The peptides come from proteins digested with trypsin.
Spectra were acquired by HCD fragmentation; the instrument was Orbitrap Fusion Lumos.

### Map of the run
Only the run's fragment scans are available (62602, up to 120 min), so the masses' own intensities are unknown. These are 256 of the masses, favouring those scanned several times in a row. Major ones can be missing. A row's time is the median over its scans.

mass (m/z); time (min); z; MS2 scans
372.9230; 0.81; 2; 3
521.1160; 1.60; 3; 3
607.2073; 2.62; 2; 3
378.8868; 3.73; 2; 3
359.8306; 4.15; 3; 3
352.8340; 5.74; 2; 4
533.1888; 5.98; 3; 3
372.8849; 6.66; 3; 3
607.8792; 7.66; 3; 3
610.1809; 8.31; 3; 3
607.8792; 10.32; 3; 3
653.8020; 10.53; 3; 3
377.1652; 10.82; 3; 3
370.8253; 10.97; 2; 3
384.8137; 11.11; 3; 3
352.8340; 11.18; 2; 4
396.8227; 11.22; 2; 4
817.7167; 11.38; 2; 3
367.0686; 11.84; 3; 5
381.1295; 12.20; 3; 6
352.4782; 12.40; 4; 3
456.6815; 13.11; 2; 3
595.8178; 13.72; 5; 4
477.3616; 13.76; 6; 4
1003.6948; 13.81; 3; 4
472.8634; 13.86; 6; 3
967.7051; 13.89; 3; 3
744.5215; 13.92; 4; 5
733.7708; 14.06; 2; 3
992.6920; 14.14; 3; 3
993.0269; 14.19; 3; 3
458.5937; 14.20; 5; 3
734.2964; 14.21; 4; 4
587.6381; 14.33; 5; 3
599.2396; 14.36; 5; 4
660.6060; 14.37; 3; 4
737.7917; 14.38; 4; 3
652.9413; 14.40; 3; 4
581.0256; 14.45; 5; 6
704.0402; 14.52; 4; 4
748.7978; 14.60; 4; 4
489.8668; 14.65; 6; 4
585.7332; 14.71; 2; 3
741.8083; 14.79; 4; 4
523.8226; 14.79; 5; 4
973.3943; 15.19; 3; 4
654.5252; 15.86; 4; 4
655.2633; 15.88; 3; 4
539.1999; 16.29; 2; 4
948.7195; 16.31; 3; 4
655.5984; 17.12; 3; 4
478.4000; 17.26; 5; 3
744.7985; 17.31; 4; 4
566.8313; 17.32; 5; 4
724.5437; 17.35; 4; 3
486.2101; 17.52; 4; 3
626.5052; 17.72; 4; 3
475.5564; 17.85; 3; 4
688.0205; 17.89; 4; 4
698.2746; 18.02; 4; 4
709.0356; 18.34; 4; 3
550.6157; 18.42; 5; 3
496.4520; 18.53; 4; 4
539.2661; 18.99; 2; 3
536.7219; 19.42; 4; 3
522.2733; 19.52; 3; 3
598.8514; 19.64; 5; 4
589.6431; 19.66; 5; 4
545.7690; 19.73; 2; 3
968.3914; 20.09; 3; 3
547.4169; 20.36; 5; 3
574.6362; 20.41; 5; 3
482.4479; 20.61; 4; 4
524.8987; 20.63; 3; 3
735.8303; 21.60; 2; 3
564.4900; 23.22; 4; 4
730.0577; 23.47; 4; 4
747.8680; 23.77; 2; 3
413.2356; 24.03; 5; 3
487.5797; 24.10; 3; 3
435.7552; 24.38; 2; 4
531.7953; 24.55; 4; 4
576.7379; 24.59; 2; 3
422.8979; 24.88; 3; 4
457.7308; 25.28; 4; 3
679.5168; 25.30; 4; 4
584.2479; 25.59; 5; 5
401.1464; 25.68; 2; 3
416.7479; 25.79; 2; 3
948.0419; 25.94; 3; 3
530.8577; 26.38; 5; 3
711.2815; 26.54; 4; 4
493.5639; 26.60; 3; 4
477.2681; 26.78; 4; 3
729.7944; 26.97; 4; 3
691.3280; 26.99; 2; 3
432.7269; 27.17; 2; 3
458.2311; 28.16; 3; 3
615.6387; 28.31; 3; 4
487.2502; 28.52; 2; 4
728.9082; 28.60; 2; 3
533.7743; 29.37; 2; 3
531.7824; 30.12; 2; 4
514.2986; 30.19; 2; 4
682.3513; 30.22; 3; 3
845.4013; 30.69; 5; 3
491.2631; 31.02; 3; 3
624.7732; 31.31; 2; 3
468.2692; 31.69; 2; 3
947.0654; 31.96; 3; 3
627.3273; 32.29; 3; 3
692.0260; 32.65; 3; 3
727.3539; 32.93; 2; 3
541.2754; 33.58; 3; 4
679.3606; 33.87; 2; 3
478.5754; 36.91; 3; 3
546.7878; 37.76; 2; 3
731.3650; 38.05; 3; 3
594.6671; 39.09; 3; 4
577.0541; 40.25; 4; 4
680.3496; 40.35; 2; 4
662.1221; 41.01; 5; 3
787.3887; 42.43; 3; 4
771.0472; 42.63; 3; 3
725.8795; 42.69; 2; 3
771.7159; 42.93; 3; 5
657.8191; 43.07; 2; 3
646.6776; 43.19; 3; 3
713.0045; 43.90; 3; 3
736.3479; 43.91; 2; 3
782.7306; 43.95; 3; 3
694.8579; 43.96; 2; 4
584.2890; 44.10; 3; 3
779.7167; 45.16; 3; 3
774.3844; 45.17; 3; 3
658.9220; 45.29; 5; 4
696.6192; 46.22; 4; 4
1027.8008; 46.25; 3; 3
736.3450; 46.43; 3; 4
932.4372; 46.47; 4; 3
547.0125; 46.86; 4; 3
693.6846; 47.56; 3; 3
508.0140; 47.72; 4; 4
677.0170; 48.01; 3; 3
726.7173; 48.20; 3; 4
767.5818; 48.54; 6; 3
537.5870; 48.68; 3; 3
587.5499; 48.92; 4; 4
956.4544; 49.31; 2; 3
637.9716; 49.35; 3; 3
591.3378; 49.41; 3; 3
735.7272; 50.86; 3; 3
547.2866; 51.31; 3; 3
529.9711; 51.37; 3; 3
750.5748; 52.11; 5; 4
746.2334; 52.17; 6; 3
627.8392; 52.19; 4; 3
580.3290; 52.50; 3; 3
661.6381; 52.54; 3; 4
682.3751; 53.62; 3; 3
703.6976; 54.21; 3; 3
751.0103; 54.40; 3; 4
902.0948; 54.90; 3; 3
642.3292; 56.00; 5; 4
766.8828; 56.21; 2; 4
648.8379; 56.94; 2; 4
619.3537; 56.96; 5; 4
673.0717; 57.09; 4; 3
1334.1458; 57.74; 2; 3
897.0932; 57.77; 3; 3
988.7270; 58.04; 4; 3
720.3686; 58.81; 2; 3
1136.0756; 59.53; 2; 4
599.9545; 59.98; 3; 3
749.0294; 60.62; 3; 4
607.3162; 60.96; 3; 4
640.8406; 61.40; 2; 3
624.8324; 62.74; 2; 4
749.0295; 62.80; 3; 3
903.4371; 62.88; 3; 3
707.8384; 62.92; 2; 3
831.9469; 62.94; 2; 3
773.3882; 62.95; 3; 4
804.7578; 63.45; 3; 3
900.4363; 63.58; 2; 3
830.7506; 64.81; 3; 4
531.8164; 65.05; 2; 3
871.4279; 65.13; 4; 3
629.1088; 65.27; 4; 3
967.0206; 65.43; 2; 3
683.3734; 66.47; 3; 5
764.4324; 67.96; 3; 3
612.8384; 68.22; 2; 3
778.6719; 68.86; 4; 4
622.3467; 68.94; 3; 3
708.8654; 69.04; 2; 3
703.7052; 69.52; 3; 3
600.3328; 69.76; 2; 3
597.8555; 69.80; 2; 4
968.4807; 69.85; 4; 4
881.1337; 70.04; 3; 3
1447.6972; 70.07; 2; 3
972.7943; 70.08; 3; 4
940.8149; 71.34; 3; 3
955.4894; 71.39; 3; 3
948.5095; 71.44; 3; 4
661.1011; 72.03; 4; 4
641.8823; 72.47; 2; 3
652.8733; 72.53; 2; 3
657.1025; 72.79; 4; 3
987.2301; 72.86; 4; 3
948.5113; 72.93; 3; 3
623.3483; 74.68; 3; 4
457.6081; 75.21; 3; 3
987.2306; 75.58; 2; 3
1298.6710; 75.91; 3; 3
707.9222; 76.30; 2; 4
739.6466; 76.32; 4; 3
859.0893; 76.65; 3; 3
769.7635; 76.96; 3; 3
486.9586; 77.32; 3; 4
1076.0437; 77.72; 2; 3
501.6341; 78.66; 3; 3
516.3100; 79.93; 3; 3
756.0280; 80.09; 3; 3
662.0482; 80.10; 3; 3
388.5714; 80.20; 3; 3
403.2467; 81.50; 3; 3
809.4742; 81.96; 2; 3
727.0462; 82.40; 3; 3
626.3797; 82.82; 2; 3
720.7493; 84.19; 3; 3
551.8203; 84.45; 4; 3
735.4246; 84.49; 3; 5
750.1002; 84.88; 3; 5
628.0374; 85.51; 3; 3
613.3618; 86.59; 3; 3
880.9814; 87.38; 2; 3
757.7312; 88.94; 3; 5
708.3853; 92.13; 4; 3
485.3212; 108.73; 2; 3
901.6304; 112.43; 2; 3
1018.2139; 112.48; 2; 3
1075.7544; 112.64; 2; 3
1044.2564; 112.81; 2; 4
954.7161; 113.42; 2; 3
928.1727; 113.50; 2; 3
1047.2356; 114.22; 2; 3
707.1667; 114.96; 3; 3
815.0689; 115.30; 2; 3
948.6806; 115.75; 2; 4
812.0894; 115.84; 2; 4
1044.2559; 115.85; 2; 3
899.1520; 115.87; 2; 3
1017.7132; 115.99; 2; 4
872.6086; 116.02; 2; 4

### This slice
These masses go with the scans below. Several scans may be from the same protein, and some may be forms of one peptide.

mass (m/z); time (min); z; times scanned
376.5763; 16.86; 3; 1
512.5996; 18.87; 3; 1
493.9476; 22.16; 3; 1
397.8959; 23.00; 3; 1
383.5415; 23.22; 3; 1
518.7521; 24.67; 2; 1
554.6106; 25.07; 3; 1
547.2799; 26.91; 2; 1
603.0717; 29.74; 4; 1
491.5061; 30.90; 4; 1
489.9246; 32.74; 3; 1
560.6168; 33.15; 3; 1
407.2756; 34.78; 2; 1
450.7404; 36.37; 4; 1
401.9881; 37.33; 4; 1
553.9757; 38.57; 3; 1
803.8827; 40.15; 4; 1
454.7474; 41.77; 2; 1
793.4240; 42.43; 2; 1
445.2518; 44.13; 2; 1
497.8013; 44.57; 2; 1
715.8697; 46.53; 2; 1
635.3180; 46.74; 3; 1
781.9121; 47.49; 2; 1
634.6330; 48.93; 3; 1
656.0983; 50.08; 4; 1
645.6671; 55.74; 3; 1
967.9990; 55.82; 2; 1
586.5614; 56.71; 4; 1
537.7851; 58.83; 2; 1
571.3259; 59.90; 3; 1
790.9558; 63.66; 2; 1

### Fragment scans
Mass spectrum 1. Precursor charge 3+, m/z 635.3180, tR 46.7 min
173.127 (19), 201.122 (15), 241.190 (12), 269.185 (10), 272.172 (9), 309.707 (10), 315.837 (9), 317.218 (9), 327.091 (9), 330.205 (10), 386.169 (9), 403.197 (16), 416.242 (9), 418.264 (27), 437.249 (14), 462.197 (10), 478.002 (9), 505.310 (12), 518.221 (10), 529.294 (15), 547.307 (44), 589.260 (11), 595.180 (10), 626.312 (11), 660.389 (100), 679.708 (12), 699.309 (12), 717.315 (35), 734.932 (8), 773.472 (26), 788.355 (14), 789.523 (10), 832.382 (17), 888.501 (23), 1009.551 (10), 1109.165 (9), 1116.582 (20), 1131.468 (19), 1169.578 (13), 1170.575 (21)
Match: APSFADQAGGNDLLETGIK (firm, 99%)
Peaks accounted for:
173.127 19 ?
201.122 15 y(4)-NH3²⁺
241.190 12 ?
269.185 10 ?
272.172 9 ?
309.707 10 ?
315.837 9 ?
317.218 9 y(3)
327.091 9 ?
330.205 10 ?
386.169 9 internal-ADQA
403.197 16 b(4)
416.242 9 ?
418.264 27 y(4)
437.249 14 ?
462.197 10 internal-FADQ
478.002 9 ?
505.310 12 ?
518.221 10 internal-PSFAD
529.294 15 y(5)-H2O
547.307 44 y(5)
589.260 11 b(6)
595.180 10 ?
626.312 11 ?
660.389 100 y(6)
679.708 12 ?
699.309 12 b(7)-H2O
717.315 35 b(7)
734.932 8 ?
773.472 26 y(7)
788.355 14 b(8)
789.523 10 ?
832.382 17 ?
888.501 23 y(8)
1009.551 10 ?
1109.165 9 ?
1116.582 20 y(11)
1131.468 19 b(12)
1169.578 13 ?
1170.575 21 ?

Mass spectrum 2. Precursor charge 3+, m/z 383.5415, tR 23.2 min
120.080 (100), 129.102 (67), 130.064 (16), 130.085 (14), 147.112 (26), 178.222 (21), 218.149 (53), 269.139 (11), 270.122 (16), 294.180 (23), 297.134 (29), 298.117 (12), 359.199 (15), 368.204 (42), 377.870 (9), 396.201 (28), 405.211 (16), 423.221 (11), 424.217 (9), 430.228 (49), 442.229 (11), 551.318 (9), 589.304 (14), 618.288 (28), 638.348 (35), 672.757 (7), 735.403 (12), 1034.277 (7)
Match: QWVPSKEFK (firm, 99%)
Peaks accounted for:
120.080 100 imm F
129.102 67 y(1)-H2O
130.064 16 ?
130.085 14 y(1)-NH3
147.112 26 y(1)
178.222 21 ?
218.149 53 ?
269.139 11 ?
270.122 16 ?
294.180 23 y(2)
297.134 29 b(2)-H2O
298.117 12 b(2)-NH3
359.199 15 y(6)-H2O²⁺
368.204 42 y(6)²⁺
377.870 9 ?
396.201 28 b(3)-H2O
405.211 16 y(3)-H2O
423.221 11 y(3)
424.217 9 ?
430.228 49 ?
442.229 11 internal-PSKE
551.318 9 y(4)
589.304 14 ?
618.288 28 ?
638.348 35 y(5)
672.757 7 ?
735.403 12 y(6)
1034.277 7 ?

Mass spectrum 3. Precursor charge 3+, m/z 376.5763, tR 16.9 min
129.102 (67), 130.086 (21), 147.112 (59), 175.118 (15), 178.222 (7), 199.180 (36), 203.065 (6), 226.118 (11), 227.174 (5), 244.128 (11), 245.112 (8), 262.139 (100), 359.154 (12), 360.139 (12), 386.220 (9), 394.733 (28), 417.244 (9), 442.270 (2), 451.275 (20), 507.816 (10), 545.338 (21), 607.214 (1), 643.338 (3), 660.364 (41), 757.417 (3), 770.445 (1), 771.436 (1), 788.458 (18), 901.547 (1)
Match: LLIKDKIER (firm, 99%)
Peaks accounted for:
129.102 67 ?
130.086 21 ?
147.112 59 ?
175.118 15 y(1)
178.222 7 ?
199.180 36 a(2)
203.065 6 ?
226.118 11 ?
227.174 5 b(2)
244.128 11 internal-KD
245.112 8 ?
262.139 100 ?
359.154 12 ?
360.139 12 ?
386.220 9 y(6)-NH3²⁺
394.733 28 y(6)²⁺
417.244 9 y(3)
442.270 2 y(7)-H2O²⁺
451.275 20 y(7)²⁺
507.816 10 y(8)²⁺
545.338 21 y(4)
607.214 1 ?
643.338 3 y(5)-NH3
660.364 41 y(5)
757.417 3 ?
770.445 1 y(6)-H2O
771.436 1 y(6)-NH3
788.458 18 y(6)
901.547 1 y(7)

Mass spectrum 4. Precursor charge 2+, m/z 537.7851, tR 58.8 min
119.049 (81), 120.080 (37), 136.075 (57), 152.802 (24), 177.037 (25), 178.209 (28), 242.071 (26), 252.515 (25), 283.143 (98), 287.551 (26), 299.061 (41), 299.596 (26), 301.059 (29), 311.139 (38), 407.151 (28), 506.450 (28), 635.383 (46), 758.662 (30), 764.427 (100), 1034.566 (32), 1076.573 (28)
Match: YFELLSFR (tentative, 45%)
Peaks accounted for:
119.049 81 ?
120.080 37 imm F
136.075 57 imm Y
152.802 24 ?
177.037 25 ?
178.209 28 ?
242.071 26 ?
252.515 25 ?
283.143 98 a(2)
287.551 26 ?
299.061 41 ?
299.596 26 ?
301.059 29 ?
311.139 38 b(2)
407.151 28 ?
506.450 28 ?
635.383 46 y(5)
758.662 30 ?
764.427 100 y(6)
1034.566 32 ?
1076.573 28 ?

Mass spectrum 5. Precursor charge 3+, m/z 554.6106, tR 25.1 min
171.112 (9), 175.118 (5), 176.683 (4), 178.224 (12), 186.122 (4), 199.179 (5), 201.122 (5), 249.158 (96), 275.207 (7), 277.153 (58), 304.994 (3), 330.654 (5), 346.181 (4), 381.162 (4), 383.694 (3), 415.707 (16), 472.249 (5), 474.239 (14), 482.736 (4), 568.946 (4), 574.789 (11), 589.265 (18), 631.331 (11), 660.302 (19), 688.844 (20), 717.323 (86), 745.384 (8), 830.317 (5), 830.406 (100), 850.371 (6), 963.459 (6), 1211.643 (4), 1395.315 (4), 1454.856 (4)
Match: GDLDLGKLDSEEDKK (good, 90%)
Peaks accounted for:
171.112 9 ?
175.118 5 ?
176.683 4 ?
178.224 12 ?
186.122 4 ?
199.179 5 ?
201.122 5 ?
249.158 96 ?
275.207 7 y(2)
277.153 58 ?
304.994 3 ?
330.654 5 ?
346.181 4 ?
381.162 4 ?
383.694 3 ?
415.707 16 ?
472.249 5 ?
474.239 14 ?
482.736 4 ?
568.946 4 ?
574.789 11 y(10)²⁺
589.265 18 ?
631.331 11 y(11)²⁺
660.302 19 ?
688.844 20 y(12)²⁺
717.323 86 ?
745.384 8 y(13)²⁺
830.317 5 ?
830.406 100 ?
850.371 6 y(7)
963.459 6 y(8)
1211.643 4 ?
1395.315 4 ?
1454.856 4 ?
Probably co-isolated: YLLGADQNGR (2+, m/z 553.78): 175.12: y(1); 277.15: b(2); 346.18: y(3); 474.24: y(4); 589.27: y(5); 660.30: y(6); 717.32: y(7); 830.41: y(8)

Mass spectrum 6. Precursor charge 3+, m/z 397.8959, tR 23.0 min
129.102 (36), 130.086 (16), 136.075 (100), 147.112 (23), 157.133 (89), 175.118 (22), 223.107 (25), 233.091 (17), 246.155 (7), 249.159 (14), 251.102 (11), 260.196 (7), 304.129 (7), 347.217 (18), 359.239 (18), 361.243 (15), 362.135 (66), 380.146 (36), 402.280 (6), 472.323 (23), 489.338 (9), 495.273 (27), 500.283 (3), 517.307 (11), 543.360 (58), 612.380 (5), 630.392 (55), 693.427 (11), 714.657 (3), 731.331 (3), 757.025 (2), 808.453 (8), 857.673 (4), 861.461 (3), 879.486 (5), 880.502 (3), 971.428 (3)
Match: AIQADGFKTLK (firm, 99%)
Peaks accounted for:
129.102 36 y(1)-H2O
130.086 16 y(1)-NH3
136.075 100 ?
147.112 23 y(1)
157.133 89 a(2)
175.118 22 ?
223.107 25 ?
233.091 17 ?
246.155 7 ?
249.159 14 ?
251.102 11 ?
260.196 7 y(2)
304.129 7 ?
347.217 18 y(6)²⁺
359.239 18 ?
361.243 15 y(3)
362.135 66 ?
380.146 36 ?
402.280 6 ?
472.323 23 ?
489.338 9 y(4)
495.273 27 y(9)-H2O²⁺
500.283 3 ?
517.307 11 ?
543.360 58 ?
612.380 5 ?
630.392 55 ?
693.427 11 y(6)
714.657 3 ?
731.331 3 ?
757.025 2 ?
808.453 8 y(7)
857.673 4 ?
861.461 3 ?
879.486 5 y(8)
880.502 3 ?
971.428 3 ?

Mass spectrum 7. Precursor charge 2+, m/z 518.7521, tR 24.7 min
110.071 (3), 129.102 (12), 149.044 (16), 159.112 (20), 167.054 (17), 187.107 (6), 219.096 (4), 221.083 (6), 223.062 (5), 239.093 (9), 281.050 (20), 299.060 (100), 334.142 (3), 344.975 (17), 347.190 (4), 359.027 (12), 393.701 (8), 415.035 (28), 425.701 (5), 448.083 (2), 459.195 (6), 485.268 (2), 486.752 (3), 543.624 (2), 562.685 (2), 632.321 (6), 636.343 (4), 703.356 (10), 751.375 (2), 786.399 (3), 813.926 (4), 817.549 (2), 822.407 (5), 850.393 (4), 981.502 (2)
Match: SVMSDGLKAE (good, 90%)
Peaks accounted for:
110.071 3 ?
129.102 12 ?
149.044 16 ?
159.112 20 a(2)
167.054 17 ?
187.107 6 b(2)
219.096 4 y(2)
221.083 6 ?
223.062 5 ?
239.093 9 ?
281.050 20 ?
299.060 100 ?
334.142 3 ?
344.975 17 ?
347.190 4 y(3)
359.027 12 ?
393.701 8 ?
415.035 28 ?
425.701 5 y(8)²⁺
448.083 2 ?
459.195 6 ?
485.268 2 ?
486.752 3 ?
543.624 2 ?
562.685 2 ?
632.321 6 y(6)
636.343 4 ?
703.356 10 ?
751.375 2 ?
786.399 3 ?
813.926 4 ?
817.549 2 ?
822.407 5 ?
850.393 4 y(8)
981.502 2 ?

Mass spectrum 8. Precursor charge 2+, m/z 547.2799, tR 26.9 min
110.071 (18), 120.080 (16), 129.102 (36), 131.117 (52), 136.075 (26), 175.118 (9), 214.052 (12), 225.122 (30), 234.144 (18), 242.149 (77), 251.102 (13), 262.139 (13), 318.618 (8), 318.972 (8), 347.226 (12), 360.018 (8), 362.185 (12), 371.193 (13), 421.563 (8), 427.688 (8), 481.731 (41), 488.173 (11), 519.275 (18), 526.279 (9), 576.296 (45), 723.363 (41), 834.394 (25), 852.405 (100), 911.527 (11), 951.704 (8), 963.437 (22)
Match: LQEFGGDISK (firm, 99%)
Peaks accounted for:
110.071 18 ?
120.080 16 imm F
129.102 36 y(1)-H2O
131.117 52 ?
136.075 26 ?
175.118 9 ?
214.052 12 ?
225.122 30 b(2)-NH3
234.144 18 y(2)
242.149 77 b(2)
251.102 13 ?
262.139 13 ?
318.618 8 ?
318.972 8 ?
347.226 12 y(3)
360.018 8 ?
362.185 12 y(7)²⁺
371.193 13 b(3)
421.563 8 ?
427.688 8 ?
481.731 41 y(9)-H2O²⁺
488.173 11 ?
519.275 18 y(5)
526.279 9 ?
576.296 45 y(6)
723.363 41 y(7)
834.394 25 y(8)-H2O
852.405 100 y(8)
911.527 11 ?
951.704 8 ?
963.437 22 y(9)-NH3

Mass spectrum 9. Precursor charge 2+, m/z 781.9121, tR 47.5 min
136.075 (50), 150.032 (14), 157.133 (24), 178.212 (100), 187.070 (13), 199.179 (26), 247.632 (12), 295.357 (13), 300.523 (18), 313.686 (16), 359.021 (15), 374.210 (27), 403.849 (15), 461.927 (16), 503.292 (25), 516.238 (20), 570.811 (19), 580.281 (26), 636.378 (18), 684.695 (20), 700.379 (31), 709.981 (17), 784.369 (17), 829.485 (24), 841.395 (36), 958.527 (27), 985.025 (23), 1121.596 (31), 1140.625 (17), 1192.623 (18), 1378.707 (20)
Match: ALGEAYENLVQTVR (good, 90%)
Peaks accounted for:
136.075 50 imm Y
150.032 14 ?
157.133 24 a(2)
178.212 100 ?
187.070 13 ?
199.179 26 ?
247.632 12 ?
295.357 13 ?
300.523 18 ?
313.686 16 ?
359.021 15 ?
374.210 27 ?
403.849 15 ?
461.927 16 ?
503.292 25 y(4)
516.238 20 ?
570.811 19 ?
580.281 26 ?
636.378 18 ?
684.695 20 ?
700.379 31 ?
709.981 17 ?
784.369 17 ?
829.485 24 y(7)
841.395 36 ?
958.527 27 y(8)
985.025 23 ?
1121.596 31 y(9)
1140.625 17 ?
1192.623 18 y(10)
1378.707 20 y(12)

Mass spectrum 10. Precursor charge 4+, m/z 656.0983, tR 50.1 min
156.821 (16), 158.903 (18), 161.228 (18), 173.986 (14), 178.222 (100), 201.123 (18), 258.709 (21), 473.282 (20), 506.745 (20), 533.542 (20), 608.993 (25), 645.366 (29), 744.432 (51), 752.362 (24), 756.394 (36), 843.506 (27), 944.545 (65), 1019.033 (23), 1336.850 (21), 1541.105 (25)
Match: VGTVIDPDMRDELHVTVVATGLGAR (good, 90%)
Peaks accounted for:
156.821 16 ?
158.903 18 ?
161.228 18 ?
173.986 14 ?
178.222 100 ?
201.123 18 internal-TV
258.709 21 ?
473.282 20 y(5)
506.745 20 ?
533.542 20 ?
608.993 25 y(17)³⁺
645.366 29 y(7)
744.432 51 y(8)
752.362 24 ?
756.394 36 ?
843.506 27 y(9)
944.545 65 y(10)
1019.033 23 y(19)²⁺
1336.850 21 ?
1541.105 25 ?

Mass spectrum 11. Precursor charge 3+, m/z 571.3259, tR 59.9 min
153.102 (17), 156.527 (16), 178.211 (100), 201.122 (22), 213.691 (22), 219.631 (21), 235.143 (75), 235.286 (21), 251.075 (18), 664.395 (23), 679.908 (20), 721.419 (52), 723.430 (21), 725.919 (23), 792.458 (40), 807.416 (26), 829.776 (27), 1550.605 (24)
Match: YVSLKDTIAGFSGILK (good, 90%)
Peaks accounted for:
153.102 17 ?
156.527 16 ?
178.211 100 ?
201.122 22 ?
213.691 22 ?
219.631 21 ?
235.143 75 a(2)
235.286 21 ?
251.075 18 ?
664.395 23 y(6)
679.908 20 ?
721.419 52 y(7)
723.430 21 ?
725.919 23 ?
792.458 40 y(8)
807.416 26 b(7)
829.776 27 ?
1550.605 24 ?

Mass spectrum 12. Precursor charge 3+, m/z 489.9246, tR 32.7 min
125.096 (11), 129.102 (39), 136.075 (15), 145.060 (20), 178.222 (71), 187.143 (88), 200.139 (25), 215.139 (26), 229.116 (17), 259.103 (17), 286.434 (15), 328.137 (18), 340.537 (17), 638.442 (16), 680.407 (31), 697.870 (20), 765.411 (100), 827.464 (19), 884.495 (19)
Match: SGNLDPGFTIYKR (good, 90%)
Peaks accounted for:
125.096 11 ?
129.102 39 ?
136.075 15 imm Y
145.060 20 b(2)
178.222 71 ?
187.143 88 ?
200.139 25 ?
215.139 26 ?
229.116 17 ?
259.103 17 b(3)
286.434 15 ?
328.137 18 ?
340.537 17 ?
638.442 16 ?
680.407 31 y(5)
697.870 20 ?
765.411 100 ?
827.464 19 ?
884.495 19 y(7)

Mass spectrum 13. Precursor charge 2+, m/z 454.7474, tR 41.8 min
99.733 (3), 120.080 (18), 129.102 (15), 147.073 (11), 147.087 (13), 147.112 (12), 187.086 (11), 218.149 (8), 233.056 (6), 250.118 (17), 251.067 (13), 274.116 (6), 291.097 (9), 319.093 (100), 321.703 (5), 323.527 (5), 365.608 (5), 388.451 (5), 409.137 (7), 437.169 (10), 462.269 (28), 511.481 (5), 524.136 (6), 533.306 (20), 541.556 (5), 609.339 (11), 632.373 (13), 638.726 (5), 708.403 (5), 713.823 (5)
Match: EAVFPFAK (firm, 99%)
Peaks accounted for:
99.733 3 ?
120.080 18 imm F
129.102 15 y(1)-H2O
147.073 11 ?
147.087 13 ?
147.112 12 y(1)
187.086 11 ?
218.149 8 y(2)
233.056 6 ?
250.118 17 ?
251.067 13 ?
274.116 6 ?
291.097 9 ?
319.093 100 ?
321.703 5 ?
323.527 5 ?
365.608 5 ?
388.451 5 ?
409.137 7 ?
437.169 10 ?
462.269 28 y(4)
511.481 5 ?
524.136 6 ?
533.306 20 ?
541.556 5 ?
609.339 11 y(5)
632.373 13 ?
638.726 5 ?
708.403 5 y(6)
713.823 5 ?

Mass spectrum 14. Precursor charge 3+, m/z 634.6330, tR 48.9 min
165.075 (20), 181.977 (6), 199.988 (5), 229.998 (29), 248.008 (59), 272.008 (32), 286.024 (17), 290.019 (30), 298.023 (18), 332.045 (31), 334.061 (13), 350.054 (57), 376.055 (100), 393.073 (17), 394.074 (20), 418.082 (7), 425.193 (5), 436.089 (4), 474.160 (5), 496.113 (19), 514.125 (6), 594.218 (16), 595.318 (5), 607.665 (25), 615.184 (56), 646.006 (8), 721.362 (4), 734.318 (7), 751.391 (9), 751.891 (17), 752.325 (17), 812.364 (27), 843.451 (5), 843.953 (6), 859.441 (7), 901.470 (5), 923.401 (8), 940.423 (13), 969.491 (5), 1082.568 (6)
Match: TKEFDMPLQFNNFRD (good, 90%)
Peaks accounted for:
165.075 20 ?
181.977 6 ?
199.988 5 ?
229.998 29 ?
248.008 59 ?
272.008 32 ?
286.024 17 ?
290.019 30 ?
298.023 18 ?
332.045 31 ?
334.061 13 ?
350.054 57 ?
376.055 100 ?
393.073 17 ?
394.074 20 ?
418.082 7 ?
425.193 5 b(7)²⁺
436.089 4 ?
474.160 5 ?
496.113 19 ?
514.125 6 ?
594.218 16 ?
595.318 5 ?
607.665 25 ?
615.184 56 ?
646.006 8 ?
721.362 4 ?
734.318 7 b(6)-H2O
751.391 9 ?
751.891 17 ?
752.325 17 b(6)
812.364 27 y(6)
843.451 5 ?
843.953 6 ?
859.441 7 ?
901.470 5 ?
923.401 8 y(7)-NH3
940.423 13 y(7)
969.491 5 ?
1082.568 6 ?

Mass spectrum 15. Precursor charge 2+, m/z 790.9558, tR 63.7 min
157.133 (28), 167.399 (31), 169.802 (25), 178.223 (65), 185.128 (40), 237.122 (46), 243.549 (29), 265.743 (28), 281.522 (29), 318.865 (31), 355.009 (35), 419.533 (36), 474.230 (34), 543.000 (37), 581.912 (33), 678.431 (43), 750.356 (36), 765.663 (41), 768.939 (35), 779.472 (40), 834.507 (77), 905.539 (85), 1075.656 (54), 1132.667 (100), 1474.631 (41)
Match: ALTYGGLAALGVLAYK (good, 90%)
Peaks accounted for:
157.133 28 a(2)
167.399 31 ?
169.802 25 ?
178.223 65 ?
185.128 40 b(2)
237.122 46 ?
243.549 29 ?
265.743 28 ?
281.522 29 ?
318.865 31 ?
355.009 35 ?
419.533 36 ?
474.230 34 ?
543.000 37 ?
581.912 33 ?
678.431 43 ?
750.356 36 ?
765.663 41 ?
768.939 35 ?
779.472 40 ?
834.507 77 y(8)
905.539 85 y(9)
1075.656 54 y(11)
1132.667 100 y(12)
1474.631 41 ?

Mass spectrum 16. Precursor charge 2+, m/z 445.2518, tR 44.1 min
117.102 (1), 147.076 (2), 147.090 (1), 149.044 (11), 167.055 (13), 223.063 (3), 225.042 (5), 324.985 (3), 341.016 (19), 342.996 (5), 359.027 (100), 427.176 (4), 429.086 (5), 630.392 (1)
Match: QMDRVLK (tentative, 60%)
Peaks accounted for:
117.102 1 ?
147.076 2 ?
147.090 1 ?
149.044 11 ?
167.055 13 ?
223.063 3 ?
225.042 5 ?
324.985 3 ?
341.016 19 ?
342.996 5 ?
359.027 100 ?
427.176 4 ?
429.086 5 ?
630.392 1 y(5)

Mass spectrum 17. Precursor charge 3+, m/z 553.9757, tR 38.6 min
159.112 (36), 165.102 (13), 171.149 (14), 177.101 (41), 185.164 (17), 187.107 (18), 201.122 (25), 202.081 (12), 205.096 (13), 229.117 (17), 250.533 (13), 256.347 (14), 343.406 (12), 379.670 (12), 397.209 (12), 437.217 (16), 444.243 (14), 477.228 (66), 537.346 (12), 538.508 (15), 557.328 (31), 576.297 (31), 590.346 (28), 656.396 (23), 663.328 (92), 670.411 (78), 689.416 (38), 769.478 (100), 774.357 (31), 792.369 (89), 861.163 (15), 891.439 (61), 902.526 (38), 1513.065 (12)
Match: SKEVLLVVESVSNEK (firm, 99%)
Peaks accounted for:
159.112 36 internal-SV-CO
165.102 13 ?
171.149 14 ?
177.101 41 ?
185.164 17 ?
187.107 18 internal-SV
201.122 25 internal-EV-CO
202.081 12 internal-SN
205.096 13 ?
229.117 17 internal-EV
250.533 13 ?
256.347 14 ?
343.406 12 ?
379.670 12 ?
397.209 12 ?
437.217 16 y(8)-H2O²⁺
444.243 14 b(4)
477.228 66 y(4)
537.346 12 ?
538.508 15 ?
557.328 31 b(5)
576.297 31 y(5)
590.346 28 ?
656.396 23 ?
663.328 92 y(6)
670.411 78 b(6)
689.416 38 ?
769.478 100 b(7)
774.357 31 y(7)-H2O
792.369 89 y(7)
861.163 15 ?
891.439 61 y(8)
902.526 38 ?
1513.065 12 ?

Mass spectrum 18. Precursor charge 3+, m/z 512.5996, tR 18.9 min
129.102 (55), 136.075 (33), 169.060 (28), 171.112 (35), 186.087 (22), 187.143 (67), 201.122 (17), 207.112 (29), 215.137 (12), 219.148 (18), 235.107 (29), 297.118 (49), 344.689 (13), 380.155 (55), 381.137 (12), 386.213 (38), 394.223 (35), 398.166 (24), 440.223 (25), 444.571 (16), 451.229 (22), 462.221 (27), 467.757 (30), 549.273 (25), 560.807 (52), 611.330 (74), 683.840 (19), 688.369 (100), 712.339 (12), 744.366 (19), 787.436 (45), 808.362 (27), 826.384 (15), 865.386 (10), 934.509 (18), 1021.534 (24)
Match: EGQTVSFVAERGQK (good, 90%)
Peaks accounted for:
129.102 55 y(1)-H2O
136.075 33 ?
169.060 28 b(2)-H2O
171.112 35 internal-VA
186.087 22 internal-GQ
187.143 67 ?
201.122 17 internal-TV
207.112 29 internal-SF-CO
215.137 12 ?
219.148 18 ?
235.107 29 internal-SF
297.118 49 b(3)-H2O
344.689 13 y(6)²⁺
380.155 55 ?
381.137 12 ?
386.213 38 ?
394.223 35 y(7)²⁺
398.166 24 b(4)-H2O
440.223 25 ?
444.571 16 ?
451.229 22 ?
462.221 27 ?
467.757 30 y(8)²⁺
549.273 25 ?
560.807 52 y(10)²⁺
611.330 74 y(11)²⁺
683.840 19 ?
688.369 100 y(6)
712.339 12 ?
744.366 19 ?
787.436 45 y(7)
808.362 27 ?
826.384 15 ?
865.386 10 ?
934.509 18 y(8)
1021.534 24 y(9)
Probably co-isolated: TPNYYPGGR (2+, m/z 512.75): 386.21: y(4); 549.27: y(5); 712.34: y(6); 826.38: y(7)

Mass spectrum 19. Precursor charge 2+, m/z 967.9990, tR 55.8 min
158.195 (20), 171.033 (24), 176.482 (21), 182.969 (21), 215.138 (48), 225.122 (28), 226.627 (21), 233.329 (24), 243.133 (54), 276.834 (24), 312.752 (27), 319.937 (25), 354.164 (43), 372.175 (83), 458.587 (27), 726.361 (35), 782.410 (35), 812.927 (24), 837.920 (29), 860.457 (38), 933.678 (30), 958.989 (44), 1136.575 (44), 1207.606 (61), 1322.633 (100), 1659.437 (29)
Match: EIELKDAFENMGAQLVK (good, 90%)
Peaks accounted for:
158.195 20 ?
171.033 24 ?
176.482 21 ?
182.969 21 ?
215.138 48 a(2)
225.122 28 b(2)-H2O
226.627 21 ?
233.329 24 ?
243.133 54 b(2)
276.834 24 ?
312.752 27 ?
319.937 25 ?
354.164 43 b(3)-H2O
372.175 83 b(3)
458.587 27 ?
726.361 35 ?
782.410 35 y(14)²⁺
812.927 24 ?
837.920 29 y(15)-H2O²⁺
860.457 38 y(8)
933.678 30 ?
958.989 44 precursor-H2O²⁺
1136.575 44 y(10)
1207.606 61 y(11)
1322.633 100 y(12)
1659.437 29 ?

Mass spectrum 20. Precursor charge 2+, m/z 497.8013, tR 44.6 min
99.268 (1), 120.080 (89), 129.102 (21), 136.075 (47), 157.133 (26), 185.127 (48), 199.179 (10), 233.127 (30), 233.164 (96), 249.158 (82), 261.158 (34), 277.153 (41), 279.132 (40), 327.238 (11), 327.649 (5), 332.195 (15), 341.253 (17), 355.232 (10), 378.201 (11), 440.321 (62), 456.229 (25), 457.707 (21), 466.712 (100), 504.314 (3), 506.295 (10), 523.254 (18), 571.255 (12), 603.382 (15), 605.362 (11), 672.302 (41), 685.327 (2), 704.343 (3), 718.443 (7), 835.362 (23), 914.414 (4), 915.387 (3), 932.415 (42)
Match: YLLTPIFK (tentative, 45%)
Peaks accounted for:
99.268 1 ?
120.080 89 imm F
129.102 21 y(1)-H2O
136.075 47 imm Y
157.133 26 ?
185.127 48 ?
199.179 10 ?
233.127 30 ?
233.164 96 ?
249.158 82 a(2)
261.158 34 ?
277.153 41 b(2)
279.132 40 ?
327.238 11 ?
327.649 5 ?
332.195 15 ?
341.253 17 ?
355.232 10 ?
378.201 11 ?
440.321 62 ?
456.229 25 ?
457.707 21 ?
466.712 100 ?
504.314 3 y(4)
506.295 10 ?
523.254 18 ?
571.255 12 ?
603.382 15 ?
605.362 11 y(5)
672.302 41 ?
685.327 2 ?
704.343 3 ?
718.443 7 y(6)
835.362 23 ?
914.414 4 ?
915.387 3 ?
932.415 42 ?
Probably co-isolated: FLALLPYTDSHGR (3+, m/z 497.26): 261.16: b(2); 332.20: b(3); 456.23: y(4); 571.26: y(5); 672.30: y(6)

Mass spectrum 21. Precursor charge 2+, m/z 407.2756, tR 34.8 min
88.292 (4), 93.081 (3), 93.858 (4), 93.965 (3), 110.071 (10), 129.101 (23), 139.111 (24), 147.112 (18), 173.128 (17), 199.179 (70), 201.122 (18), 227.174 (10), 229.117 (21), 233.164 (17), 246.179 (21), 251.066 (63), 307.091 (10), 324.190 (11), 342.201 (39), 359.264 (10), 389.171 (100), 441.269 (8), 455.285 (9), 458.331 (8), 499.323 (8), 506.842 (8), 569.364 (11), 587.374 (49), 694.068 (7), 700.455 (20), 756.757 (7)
Match: IIEVLVK (firm, 99%)
Peaks accounted for:
88.292 4 ?
93.081 3 ?
93.858 4 ?
93.965 3 ?
110.071 10 ?
129.101 23 y(1)-H2O
139.111 24 ?
147.112 18 y(1)
173.128 17 ?
199.179 70 a(2)
201.122 18 ?
227.174 10 b(2)
229.117 21 ?
233.164 17 ?
246.179 21 y(2)
251.066 63 ?
307.091 10 ?
324.190 11 internal-IEV-H2O
342.201 39 internal-IEV
359.264 10 y(3)
389.171 100 ?
441.269 8 internal-EVLV
455.285 9 b(4)
458.331 8 y(4)
499.323 8 ?
506.842 8 ?
569.364 11 y(5)-H2O
587.374 49 y(5)
694.068 7 ?
700.455 20 y(6)
756.757 7 ?

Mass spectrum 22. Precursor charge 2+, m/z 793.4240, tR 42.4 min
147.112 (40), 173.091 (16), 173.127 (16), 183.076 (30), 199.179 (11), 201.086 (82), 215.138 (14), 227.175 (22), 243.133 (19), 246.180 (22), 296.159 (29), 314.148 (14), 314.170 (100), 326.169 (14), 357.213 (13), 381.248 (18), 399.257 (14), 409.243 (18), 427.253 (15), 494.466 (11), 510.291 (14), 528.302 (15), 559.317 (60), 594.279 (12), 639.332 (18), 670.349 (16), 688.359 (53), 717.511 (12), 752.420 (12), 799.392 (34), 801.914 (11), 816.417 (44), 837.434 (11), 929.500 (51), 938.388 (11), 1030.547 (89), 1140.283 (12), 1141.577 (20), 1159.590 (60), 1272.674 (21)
Match: EALLETLQEGQQVK (firm, 99%)
Peaks accounted for:
147.112 40 y(1)
173.091 16 a(2)
173.127 16 ?
183.076 30 b(2)-H2O
199.179 11 internal-LL-CO
201.086 82 b(2)
215.138 14 internal-TL
227.175 22 internal-LL
243.133 19 internal-LE
246.180 22 y(2)
296.159 29 b(3)-H2O
314.148 14 ?
314.170 100 b(3)
326.169 14 ?
357.213 13 y(3)-NH3
381.248 18 ?
399.257 14 a(4)
409.243 18 b(4)-H2O
427.253 15 b(4)
494.466 11 ?
510.291 14 ?
528.302 15 ?
559.317 60 y(5)
594.279 12 ?
639.332 18 b(6)-H2O
670.349 16 y(6)-H2O
688.359 53 y(6)
717.511 12 ?
752.420 12 b(7)-H2O
799.392 34 y(7)-NH3
801.914 11 ?
816.417 44 y(7)
837.434 11 ?
929.500 51 y(8)
938.388 11 ?
1030.547 89 y(9)
1140.283 12 ?
1141.577 20 y(10)-H2O
1159.590 60 y(10)
1272.674 21 y(11)

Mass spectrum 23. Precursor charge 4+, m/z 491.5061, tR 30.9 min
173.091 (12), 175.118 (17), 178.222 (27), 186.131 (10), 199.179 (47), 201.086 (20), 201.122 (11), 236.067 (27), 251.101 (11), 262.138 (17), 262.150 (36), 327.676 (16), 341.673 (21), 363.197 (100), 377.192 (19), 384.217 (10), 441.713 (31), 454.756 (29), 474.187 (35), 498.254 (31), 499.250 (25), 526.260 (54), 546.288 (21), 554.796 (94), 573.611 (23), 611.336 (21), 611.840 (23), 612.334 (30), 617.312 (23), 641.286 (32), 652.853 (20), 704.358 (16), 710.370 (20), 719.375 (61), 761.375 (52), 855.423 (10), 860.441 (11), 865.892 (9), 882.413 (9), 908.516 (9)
Match: LISRPGFHAELTDYTSR (firm, 99%)
Peaks accounted for:
173.091 12 internal-AE-CO
175.118 17 y(1)
178.222 27 ?
186.131 10 ?
199.179 47 a(2)
201.086 20 internal-AE
201.122 11 internal-IS
236.067 27 ?
251.101 11 ?
262.138 17 ?
262.150 36 y(2)
327.676 16 ?
341.673 21 ?
363.197 100 y(3)
377.192 19 ?
384.217 10 ?
441.713 31 ?
454.756 29 b(8)²⁺
474.187 35 ?
498.254 31 ?
499.250 25 ?
526.260 54 y(4)
546.288 21 b(10)-NH3²⁺
554.796 94 b(10)²⁺
573.611 23 ?
611.336 21 b(11)²⁺
611.840 23 b(11)²⁺+i
612.334 30 ?
617.312 23 y(16)³⁺
641.286 32 y(5)
652.853 20 b(12)-H2O²⁺
704.358 16 ?
710.370 20 b(13)-H2O²⁺
719.375 61 b(13)²⁺
761.375 52 ?
855.423 10 y(7)
860.441 11 ?
865.892 9 ?
882.413 9 ?
908.516 9 ?

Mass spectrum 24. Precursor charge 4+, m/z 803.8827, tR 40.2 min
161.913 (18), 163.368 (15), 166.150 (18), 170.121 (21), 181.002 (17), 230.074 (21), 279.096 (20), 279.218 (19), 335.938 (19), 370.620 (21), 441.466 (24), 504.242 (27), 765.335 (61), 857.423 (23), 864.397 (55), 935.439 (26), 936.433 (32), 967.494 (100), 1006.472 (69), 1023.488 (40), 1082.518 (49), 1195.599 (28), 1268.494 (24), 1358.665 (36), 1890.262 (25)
Match: TRC[Carbamidomethyl]AFEVAAYDQGANVTYIDPNSSQIGHK (good, 90%)
Peaks accounted for:
161.913 18 ?
163.368 15 ?
166.150 18 ?
170.121 21 ?
181.002 17 ?
230.074 21 ?
279.096 20 internal-YD
279.218 19 ?
335.938 19 ?
370.620 21 ?
441.466 24 ?
504.242 27 ?
765.335 61 b(6)
857.423 23 ?
864.397 55 b(7)
935.439 26 b(8)
936.433 32 ?
967.494 100 y(9)
1006.472 69 b(9)
1023.488 40 ?
1082.518 49 y(10)
1195.599 28 y(11)
1268.494 24 ?
1358.665 36 y(12)
1890.262 25 ?

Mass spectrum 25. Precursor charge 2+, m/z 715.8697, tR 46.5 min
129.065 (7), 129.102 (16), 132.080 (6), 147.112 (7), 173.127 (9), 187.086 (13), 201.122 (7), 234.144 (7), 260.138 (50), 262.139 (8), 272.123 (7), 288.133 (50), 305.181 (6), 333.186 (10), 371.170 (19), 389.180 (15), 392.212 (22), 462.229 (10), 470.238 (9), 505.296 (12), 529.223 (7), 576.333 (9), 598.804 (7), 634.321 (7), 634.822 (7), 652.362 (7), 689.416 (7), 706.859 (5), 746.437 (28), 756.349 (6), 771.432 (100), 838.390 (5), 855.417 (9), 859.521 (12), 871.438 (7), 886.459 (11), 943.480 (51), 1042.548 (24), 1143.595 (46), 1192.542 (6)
Match: DPNIGC[Carbamidomethyl]VVLTGSAK (good, 90%)
Peaks accounted for:
129.065 7 ?
129.102 16 y(1)-H2O
132.080 6 ?
147.112 7 y(1)
173.127 9 ?
187.086 13 ?
201.122 7 y(2)-NH3
234.144 7 ?
260.138 50 ?
262.139 8 ?
272.123 7 ?
288.133 50 ?
305.181 6 y(3)
333.186 10 ?
371.170 19 ?
389.180 15 ?
392.212 22 ?
462.229 10 ?
470.238 9 ?
505.296 12 ?
529.223 7 ?
576.333 9 y(6)
598.804 7 ?
634.321 7 ?
634.822 7 ?
652.362 7 ?
689.416 7 ?
706.859 5 precursor-H2O²⁺
746.437 28 ?
756.349 6 ?
771.432 100 ?
838.390 5 ?
855.417 9 ?
859.521 12 ?
871.438 7 ?
886.459 11 ?
943.480 51 ?
1042.548 24 ?
1143.595 46 ?
1192.542 6 ?
Probably co-isolated: KHIYTNGGIETALGLALSASK (3+, m/z 715.40): 234.14: y(2); 392.21: y(4); 505.30: y(5); 689.42: y(7); 746.44: y(8); 859.52: y(9); 871.44: b(8)

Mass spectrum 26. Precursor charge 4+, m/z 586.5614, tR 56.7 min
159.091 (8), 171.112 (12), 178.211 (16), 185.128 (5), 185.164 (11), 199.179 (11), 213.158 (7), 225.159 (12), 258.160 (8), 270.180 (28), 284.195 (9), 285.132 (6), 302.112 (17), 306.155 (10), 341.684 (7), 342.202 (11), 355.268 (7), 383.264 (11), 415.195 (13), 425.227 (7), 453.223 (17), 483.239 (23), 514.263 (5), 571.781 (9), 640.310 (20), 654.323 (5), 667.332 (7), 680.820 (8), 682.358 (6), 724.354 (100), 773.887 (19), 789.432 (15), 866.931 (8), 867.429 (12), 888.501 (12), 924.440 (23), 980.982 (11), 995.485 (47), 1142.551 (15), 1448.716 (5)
Match: IGVLLDWVPAHFPTDEHGLAR (firm, 99%)
Peaks accounted for:
159.091 8 imm W
171.112 12 b(2)
178.211 16 ?
185.128 5 internal-LA
185.164 11 internal-VL-CO
199.179 11 ?
213.158 7 internal-VL
225.159 12 ?
258.160 8 ?
270.180 28 b(3)
284.195 9 ?
285.132 6 internal-HF
302.112 17 internal-DW
306.155 10 internal-PAH
341.684 7 y(6)²⁺
342.202 11 internal-LLD
355.268 7 a(4)
383.264 11 b(4)
415.195 13 internal-LDW
425.227 7 ?
453.223 17 internal-PAHF
483.239 23 y(13)³⁺
514.263 5 internal-LDWV
571.781 9 y(10)²⁺
640.310 20 y(11)²⁺
654.323 5 y(17)³⁺
667.332 7 ?
680.820 8 ?
682.358 6 y(6)
724.354 100 y(13)²⁺
773.887 19 y(14)²⁺
789.432 15 ?
866.931 8 y(15)²⁺
867.429 12 y(15)²⁺+i
888.501 12 ?
924.440 23 y(16)²⁺
980.982 11 y(17)²⁺
995.485 47 y(9)
1142.551 15 y(10)
1448.716 5 ?

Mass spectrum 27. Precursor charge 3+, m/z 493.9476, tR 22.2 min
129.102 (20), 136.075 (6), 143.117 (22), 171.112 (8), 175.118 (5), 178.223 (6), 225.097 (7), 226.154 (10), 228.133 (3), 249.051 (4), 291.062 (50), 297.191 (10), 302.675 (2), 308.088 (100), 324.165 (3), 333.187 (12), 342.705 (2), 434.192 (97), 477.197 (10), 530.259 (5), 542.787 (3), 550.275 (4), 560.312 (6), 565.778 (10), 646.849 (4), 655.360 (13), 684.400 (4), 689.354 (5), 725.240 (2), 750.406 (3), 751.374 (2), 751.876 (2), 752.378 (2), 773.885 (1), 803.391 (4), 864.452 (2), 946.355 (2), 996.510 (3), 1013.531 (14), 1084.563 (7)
Match: AVPKAPINENISAR (firm, 99%)
Peaks accounted for:
129.102 20 ?
136.075 6 ?
143.117 22 a(2)
171.112 8 b(2)
175.118 5 y(1)
178.223 6 ?
225.097 7 ?
226.154 10 ?
228.133 3 ?
249.051 4 ?
291.062 50 ?
297.191 10 internal-PKA
302.675 2 ?
308.088 100 ?
324.165 3 ?
333.187 12 y(3)
342.705 2 ?
434.192 97 ?
477.197 10 ?
530.259 5 ?
542.787 3 y(10)²⁺
550.275 4 ?
560.312 6 y(5)
565.778 10 ?
646.849 4 y(12)-NH3²⁺
655.360 13 y(12)²⁺
684.400 4 ?
689.354 5 y(6)
725.240 2 ?
750.406 3 ?
751.374 2 ?
751.876 2 ?
752.378 2 ?
773.885 1 ?
803.391 4 y(7)
864.452 2 ?
946.355 2 ?
996.510 3 y(9)-NH3
1013.531 14 y(9)
1084.563 7 y(10)

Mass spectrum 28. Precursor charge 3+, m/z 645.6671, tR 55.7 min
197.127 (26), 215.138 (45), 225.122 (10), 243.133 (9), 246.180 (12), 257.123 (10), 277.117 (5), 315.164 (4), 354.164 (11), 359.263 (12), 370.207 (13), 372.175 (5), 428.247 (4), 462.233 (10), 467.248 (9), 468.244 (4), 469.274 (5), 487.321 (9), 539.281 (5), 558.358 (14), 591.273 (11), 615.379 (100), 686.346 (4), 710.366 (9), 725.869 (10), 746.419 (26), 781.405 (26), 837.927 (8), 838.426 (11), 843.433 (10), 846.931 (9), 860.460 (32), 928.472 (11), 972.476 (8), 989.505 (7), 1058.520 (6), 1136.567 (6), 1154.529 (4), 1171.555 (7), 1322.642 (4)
The same neutral mass as scan 19, in a different charge state and at about the same time. Shared peaks include that scan's b(2), b(3), y(8), y(10) and y(12).
Match: EIELKDAFENMGAQLVK (firm, 99%)
Peaks accounted for:
197.127 26 ?
215.138 45 a(2)
225.122 10 b(2)-H2O
243.133 9 b(2)
246.180 12 y(2)
257.123 10 internal-GAQ
277.117 5 internal-FE
315.164 4 internal-KDA
354.164 11 b(3)-H2O
359.263 12 y(3)
370.207 13 internal-GAQL
372.175 5 b(3)
428.247 4 internal-LKDA
462.233 10 internal-KDAF
467.248 9 b(4)-H2O
468.244 4 ?
469.274 5 ?
487.321 9 y(4)
539.281 5 ?
558.358 14 y(5)
591.273 11 ?
615.379 100 y(6)
686.346 4 ?
710.366 9 b(6)-H2O
725.869 10 y(13)²⁺
746.419 26 y(7)
781.405 26 b(7)-H2O
837.927 8 y(15)-H2O²⁺
838.426 11 y(15)-H2O²⁺+i
843.433 10 y(8)-NH3
846.931 9 y(15)²⁺
860.460 32 y(8)
928.472 11 b(8)-H2O
972.476 8 y(9)-NH3
989.505 7 y(9)
1058.520 6 ?
1136.567 6 y(10)
1154.529 4 ?
1171.555 7 b(10)-H2O
1322.642 4 y(12)

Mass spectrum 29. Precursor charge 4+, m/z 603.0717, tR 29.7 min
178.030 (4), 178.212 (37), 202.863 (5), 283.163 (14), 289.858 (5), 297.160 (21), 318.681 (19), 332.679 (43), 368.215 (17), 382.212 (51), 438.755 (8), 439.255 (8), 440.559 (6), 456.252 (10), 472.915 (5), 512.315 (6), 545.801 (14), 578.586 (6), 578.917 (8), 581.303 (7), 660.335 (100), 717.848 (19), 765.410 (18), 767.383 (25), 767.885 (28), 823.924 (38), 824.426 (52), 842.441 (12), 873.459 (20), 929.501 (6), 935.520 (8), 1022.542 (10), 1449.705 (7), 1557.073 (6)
Match: GRLEHAVIVDPVRQEEFTASR (good, 90%)
Peaks accounted for:
178.030 4 ?
178.212 37 ?
202.863 5 ?
283.163 14 ?
289.858 5 ?
297.160 21 b(5)²⁺
318.681 19 ?
332.679 43 b(6)²⁺
368.215 17 ?
382.212 51 b(7)²⁺
438.755 8 b(8)²⁺
439.255 8 b(8)²⁺+i
440.559 6 y(11)³⁺
456.252 10 b(4)
472.915 5 ?
512.315 6 ?
545.801 14 b(10)²⁺
578.586 6 ?
578.917 8 ?
581.303 7 y(5)
660.335 100 y(11)²⁺
717.848 19 y(12)²⁺
765.410 18 ?
767.383 25 y(13)²⁺
767.885 28 y(13)²⁺+i
823.924 38 y(14)²⁺
824.426 52 y(14)²⁺+i
842.441 12 ?
873.459 20 y(15)²⁺
929.501 6 ?
935.520 8 ?
1022.542 10 ?
1449.705 7 ?
1557.073 6 ?

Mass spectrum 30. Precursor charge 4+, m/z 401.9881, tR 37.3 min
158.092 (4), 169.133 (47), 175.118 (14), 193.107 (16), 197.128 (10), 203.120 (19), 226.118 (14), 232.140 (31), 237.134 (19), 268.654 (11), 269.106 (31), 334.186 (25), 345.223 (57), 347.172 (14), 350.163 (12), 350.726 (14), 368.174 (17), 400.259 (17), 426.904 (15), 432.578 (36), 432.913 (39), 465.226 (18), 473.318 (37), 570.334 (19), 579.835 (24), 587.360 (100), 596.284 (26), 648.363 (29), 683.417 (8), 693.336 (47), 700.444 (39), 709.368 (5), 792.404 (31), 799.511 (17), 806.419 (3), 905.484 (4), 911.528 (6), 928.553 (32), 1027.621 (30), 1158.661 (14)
Match: RQEHAALVEVILAR (fair, 75%)
Peaks accounted for:
158.092 4 y(1)-NH3
169.133 47 ?
175.118 14 y(1)
193.107 16 ?
197.128 10 ?
203.120 19 ?
226.118 14 ?
232.140 31 ?
237.134 19 ?
268.654 11 ?
269.106 31 ?
334.186 25 ?
345.223 57 ?
347.172 14 b(6)²⁺
350.163 12 ?
350.726 14 y(6)²⁺
368.174 17 ?
400.259 17 y(7)²⁺
426.904 15 ?
432.578 36 ?
432.913 39 ?
465.226 18 ?
473.318 37 ?
570.334 19 ?
579.835 24 ?
587.360 100 y(11)-H2O²⁺
596.284 26 ?
648.363 29 ?
683.417 8 y(6)-NH3
693.336 47 b(6)
700.444 39 y(6)
709.368 5 ?
792.404 31 ?
799.511 17 y(7)
806.419 3 b(7)
905.484 4 b(8)
911.528 6 ?
928.553 32 ?
1027.621 30 ?
1158.661 14 ?

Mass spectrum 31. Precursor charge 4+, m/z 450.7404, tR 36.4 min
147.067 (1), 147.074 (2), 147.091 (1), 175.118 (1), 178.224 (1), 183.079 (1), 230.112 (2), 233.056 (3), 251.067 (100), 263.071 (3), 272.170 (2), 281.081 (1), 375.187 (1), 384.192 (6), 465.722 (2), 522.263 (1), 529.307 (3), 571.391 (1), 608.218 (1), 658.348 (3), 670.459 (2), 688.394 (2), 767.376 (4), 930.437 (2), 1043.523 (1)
Match: unassigned

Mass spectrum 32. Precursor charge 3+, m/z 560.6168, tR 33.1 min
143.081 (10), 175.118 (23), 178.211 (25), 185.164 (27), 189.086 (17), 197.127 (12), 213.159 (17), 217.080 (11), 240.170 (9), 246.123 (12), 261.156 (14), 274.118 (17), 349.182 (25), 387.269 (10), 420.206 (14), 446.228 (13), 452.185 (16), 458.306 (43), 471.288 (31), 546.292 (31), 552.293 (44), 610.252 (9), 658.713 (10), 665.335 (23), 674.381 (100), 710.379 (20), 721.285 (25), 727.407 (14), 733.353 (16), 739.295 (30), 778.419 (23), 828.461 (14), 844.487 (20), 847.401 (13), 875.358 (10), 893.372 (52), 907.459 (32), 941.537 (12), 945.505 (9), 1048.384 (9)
Match: DAGHAASEPGITDALVR (firm, 99%)
Peaks accounted for:
143.081 10 internal-AA
175.118 23 y(1)
178.211 25 ?
185.164 27 internal-LV-CO
189.086 17 internal-SE-CO
197.127 12 ?
213.159 17 internal-LV
217.080 11 internal-SE
240.170 9 ?
246.123 12 ?
261.156 14 ?
274.118 17 ?
349.182 25 ?
387.269 10 y(3)
420.206 14 ?
446.228 13 ?
452.185 16 b(5)
458.306 43 y(4)
471.288 31 ?
546.292 31 ?
552.293 44 ?
610.252 9 b(7)
658.713 10 ?
665.335 23 ?
674.381 100 y(6)
710.379 20 ?
721.285 25 b(8)-H2O
727.407 14 ?
733.353 16 ?
739.295 30 b(8)
778.419 23 ?
828.461 14 ?
844.487 20 y(8)
847.401 13 ?
875.358 10 b(10)-H2O
893.372 52 b(10)
907.459 32 ?
941.537 12 y(9)
945.505 9 ?
1048.384 9 ?

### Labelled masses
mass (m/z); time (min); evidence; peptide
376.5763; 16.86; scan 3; LLIKDKIER
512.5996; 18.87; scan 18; EGQTVSFVAERGQK
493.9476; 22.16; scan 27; AVPKAPINENISAR
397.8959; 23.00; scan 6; AIQADGFKTLK
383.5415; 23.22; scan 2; QWVPSKEFK
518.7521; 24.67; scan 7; SVMSDGLKAE
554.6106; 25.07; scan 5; GDLDLGKLDSEEDKK
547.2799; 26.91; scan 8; LQEFGGDISK
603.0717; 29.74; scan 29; GRLEHAVIVDPVRQEEFTASR
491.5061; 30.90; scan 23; LISRPGFHAELTDYTSR
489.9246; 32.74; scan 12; SGNLDPGFTIYKR
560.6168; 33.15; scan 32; DAGHAASEPGITDALVR
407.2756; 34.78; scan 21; IIEVLVK
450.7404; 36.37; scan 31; unknown
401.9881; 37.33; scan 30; RQEHAALVEVILAR (uncertain)
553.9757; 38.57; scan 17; SKEVLLVVESVSNEK
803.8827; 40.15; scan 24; TRC[Carbamidomethyl]AFEVAAYDQGANVTYIDPNSSQIGHK
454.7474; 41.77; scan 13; EAVFPFAK
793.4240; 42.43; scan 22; EALLETLQEGQQVK
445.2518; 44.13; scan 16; QMDRVLK (uncertain)
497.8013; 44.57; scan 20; YLLTPIFK (only a guess)
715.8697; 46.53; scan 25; DPNIGC[Carbamidomethyl]VVLTGSAK
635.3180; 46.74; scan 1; APSFADQAGGNDLLETGIK
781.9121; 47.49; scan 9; ALGEAYENLVQTVR
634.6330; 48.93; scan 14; TKEFDMPLQFNNFRD
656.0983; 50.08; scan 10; VGTVIDPDMRDELHVTVVATGLGAR
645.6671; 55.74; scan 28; EIELKDAFENMGAQLVK
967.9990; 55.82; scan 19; EIELKDAFENMGAQLVK
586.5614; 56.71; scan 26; IGVLLDWVPAHFPTDEHGLAR
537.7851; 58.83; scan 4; YFELLSFR (only a guess)
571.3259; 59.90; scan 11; YVSLKDTIAGFSGILK
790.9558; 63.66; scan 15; ALTYGGLAALGVLAYK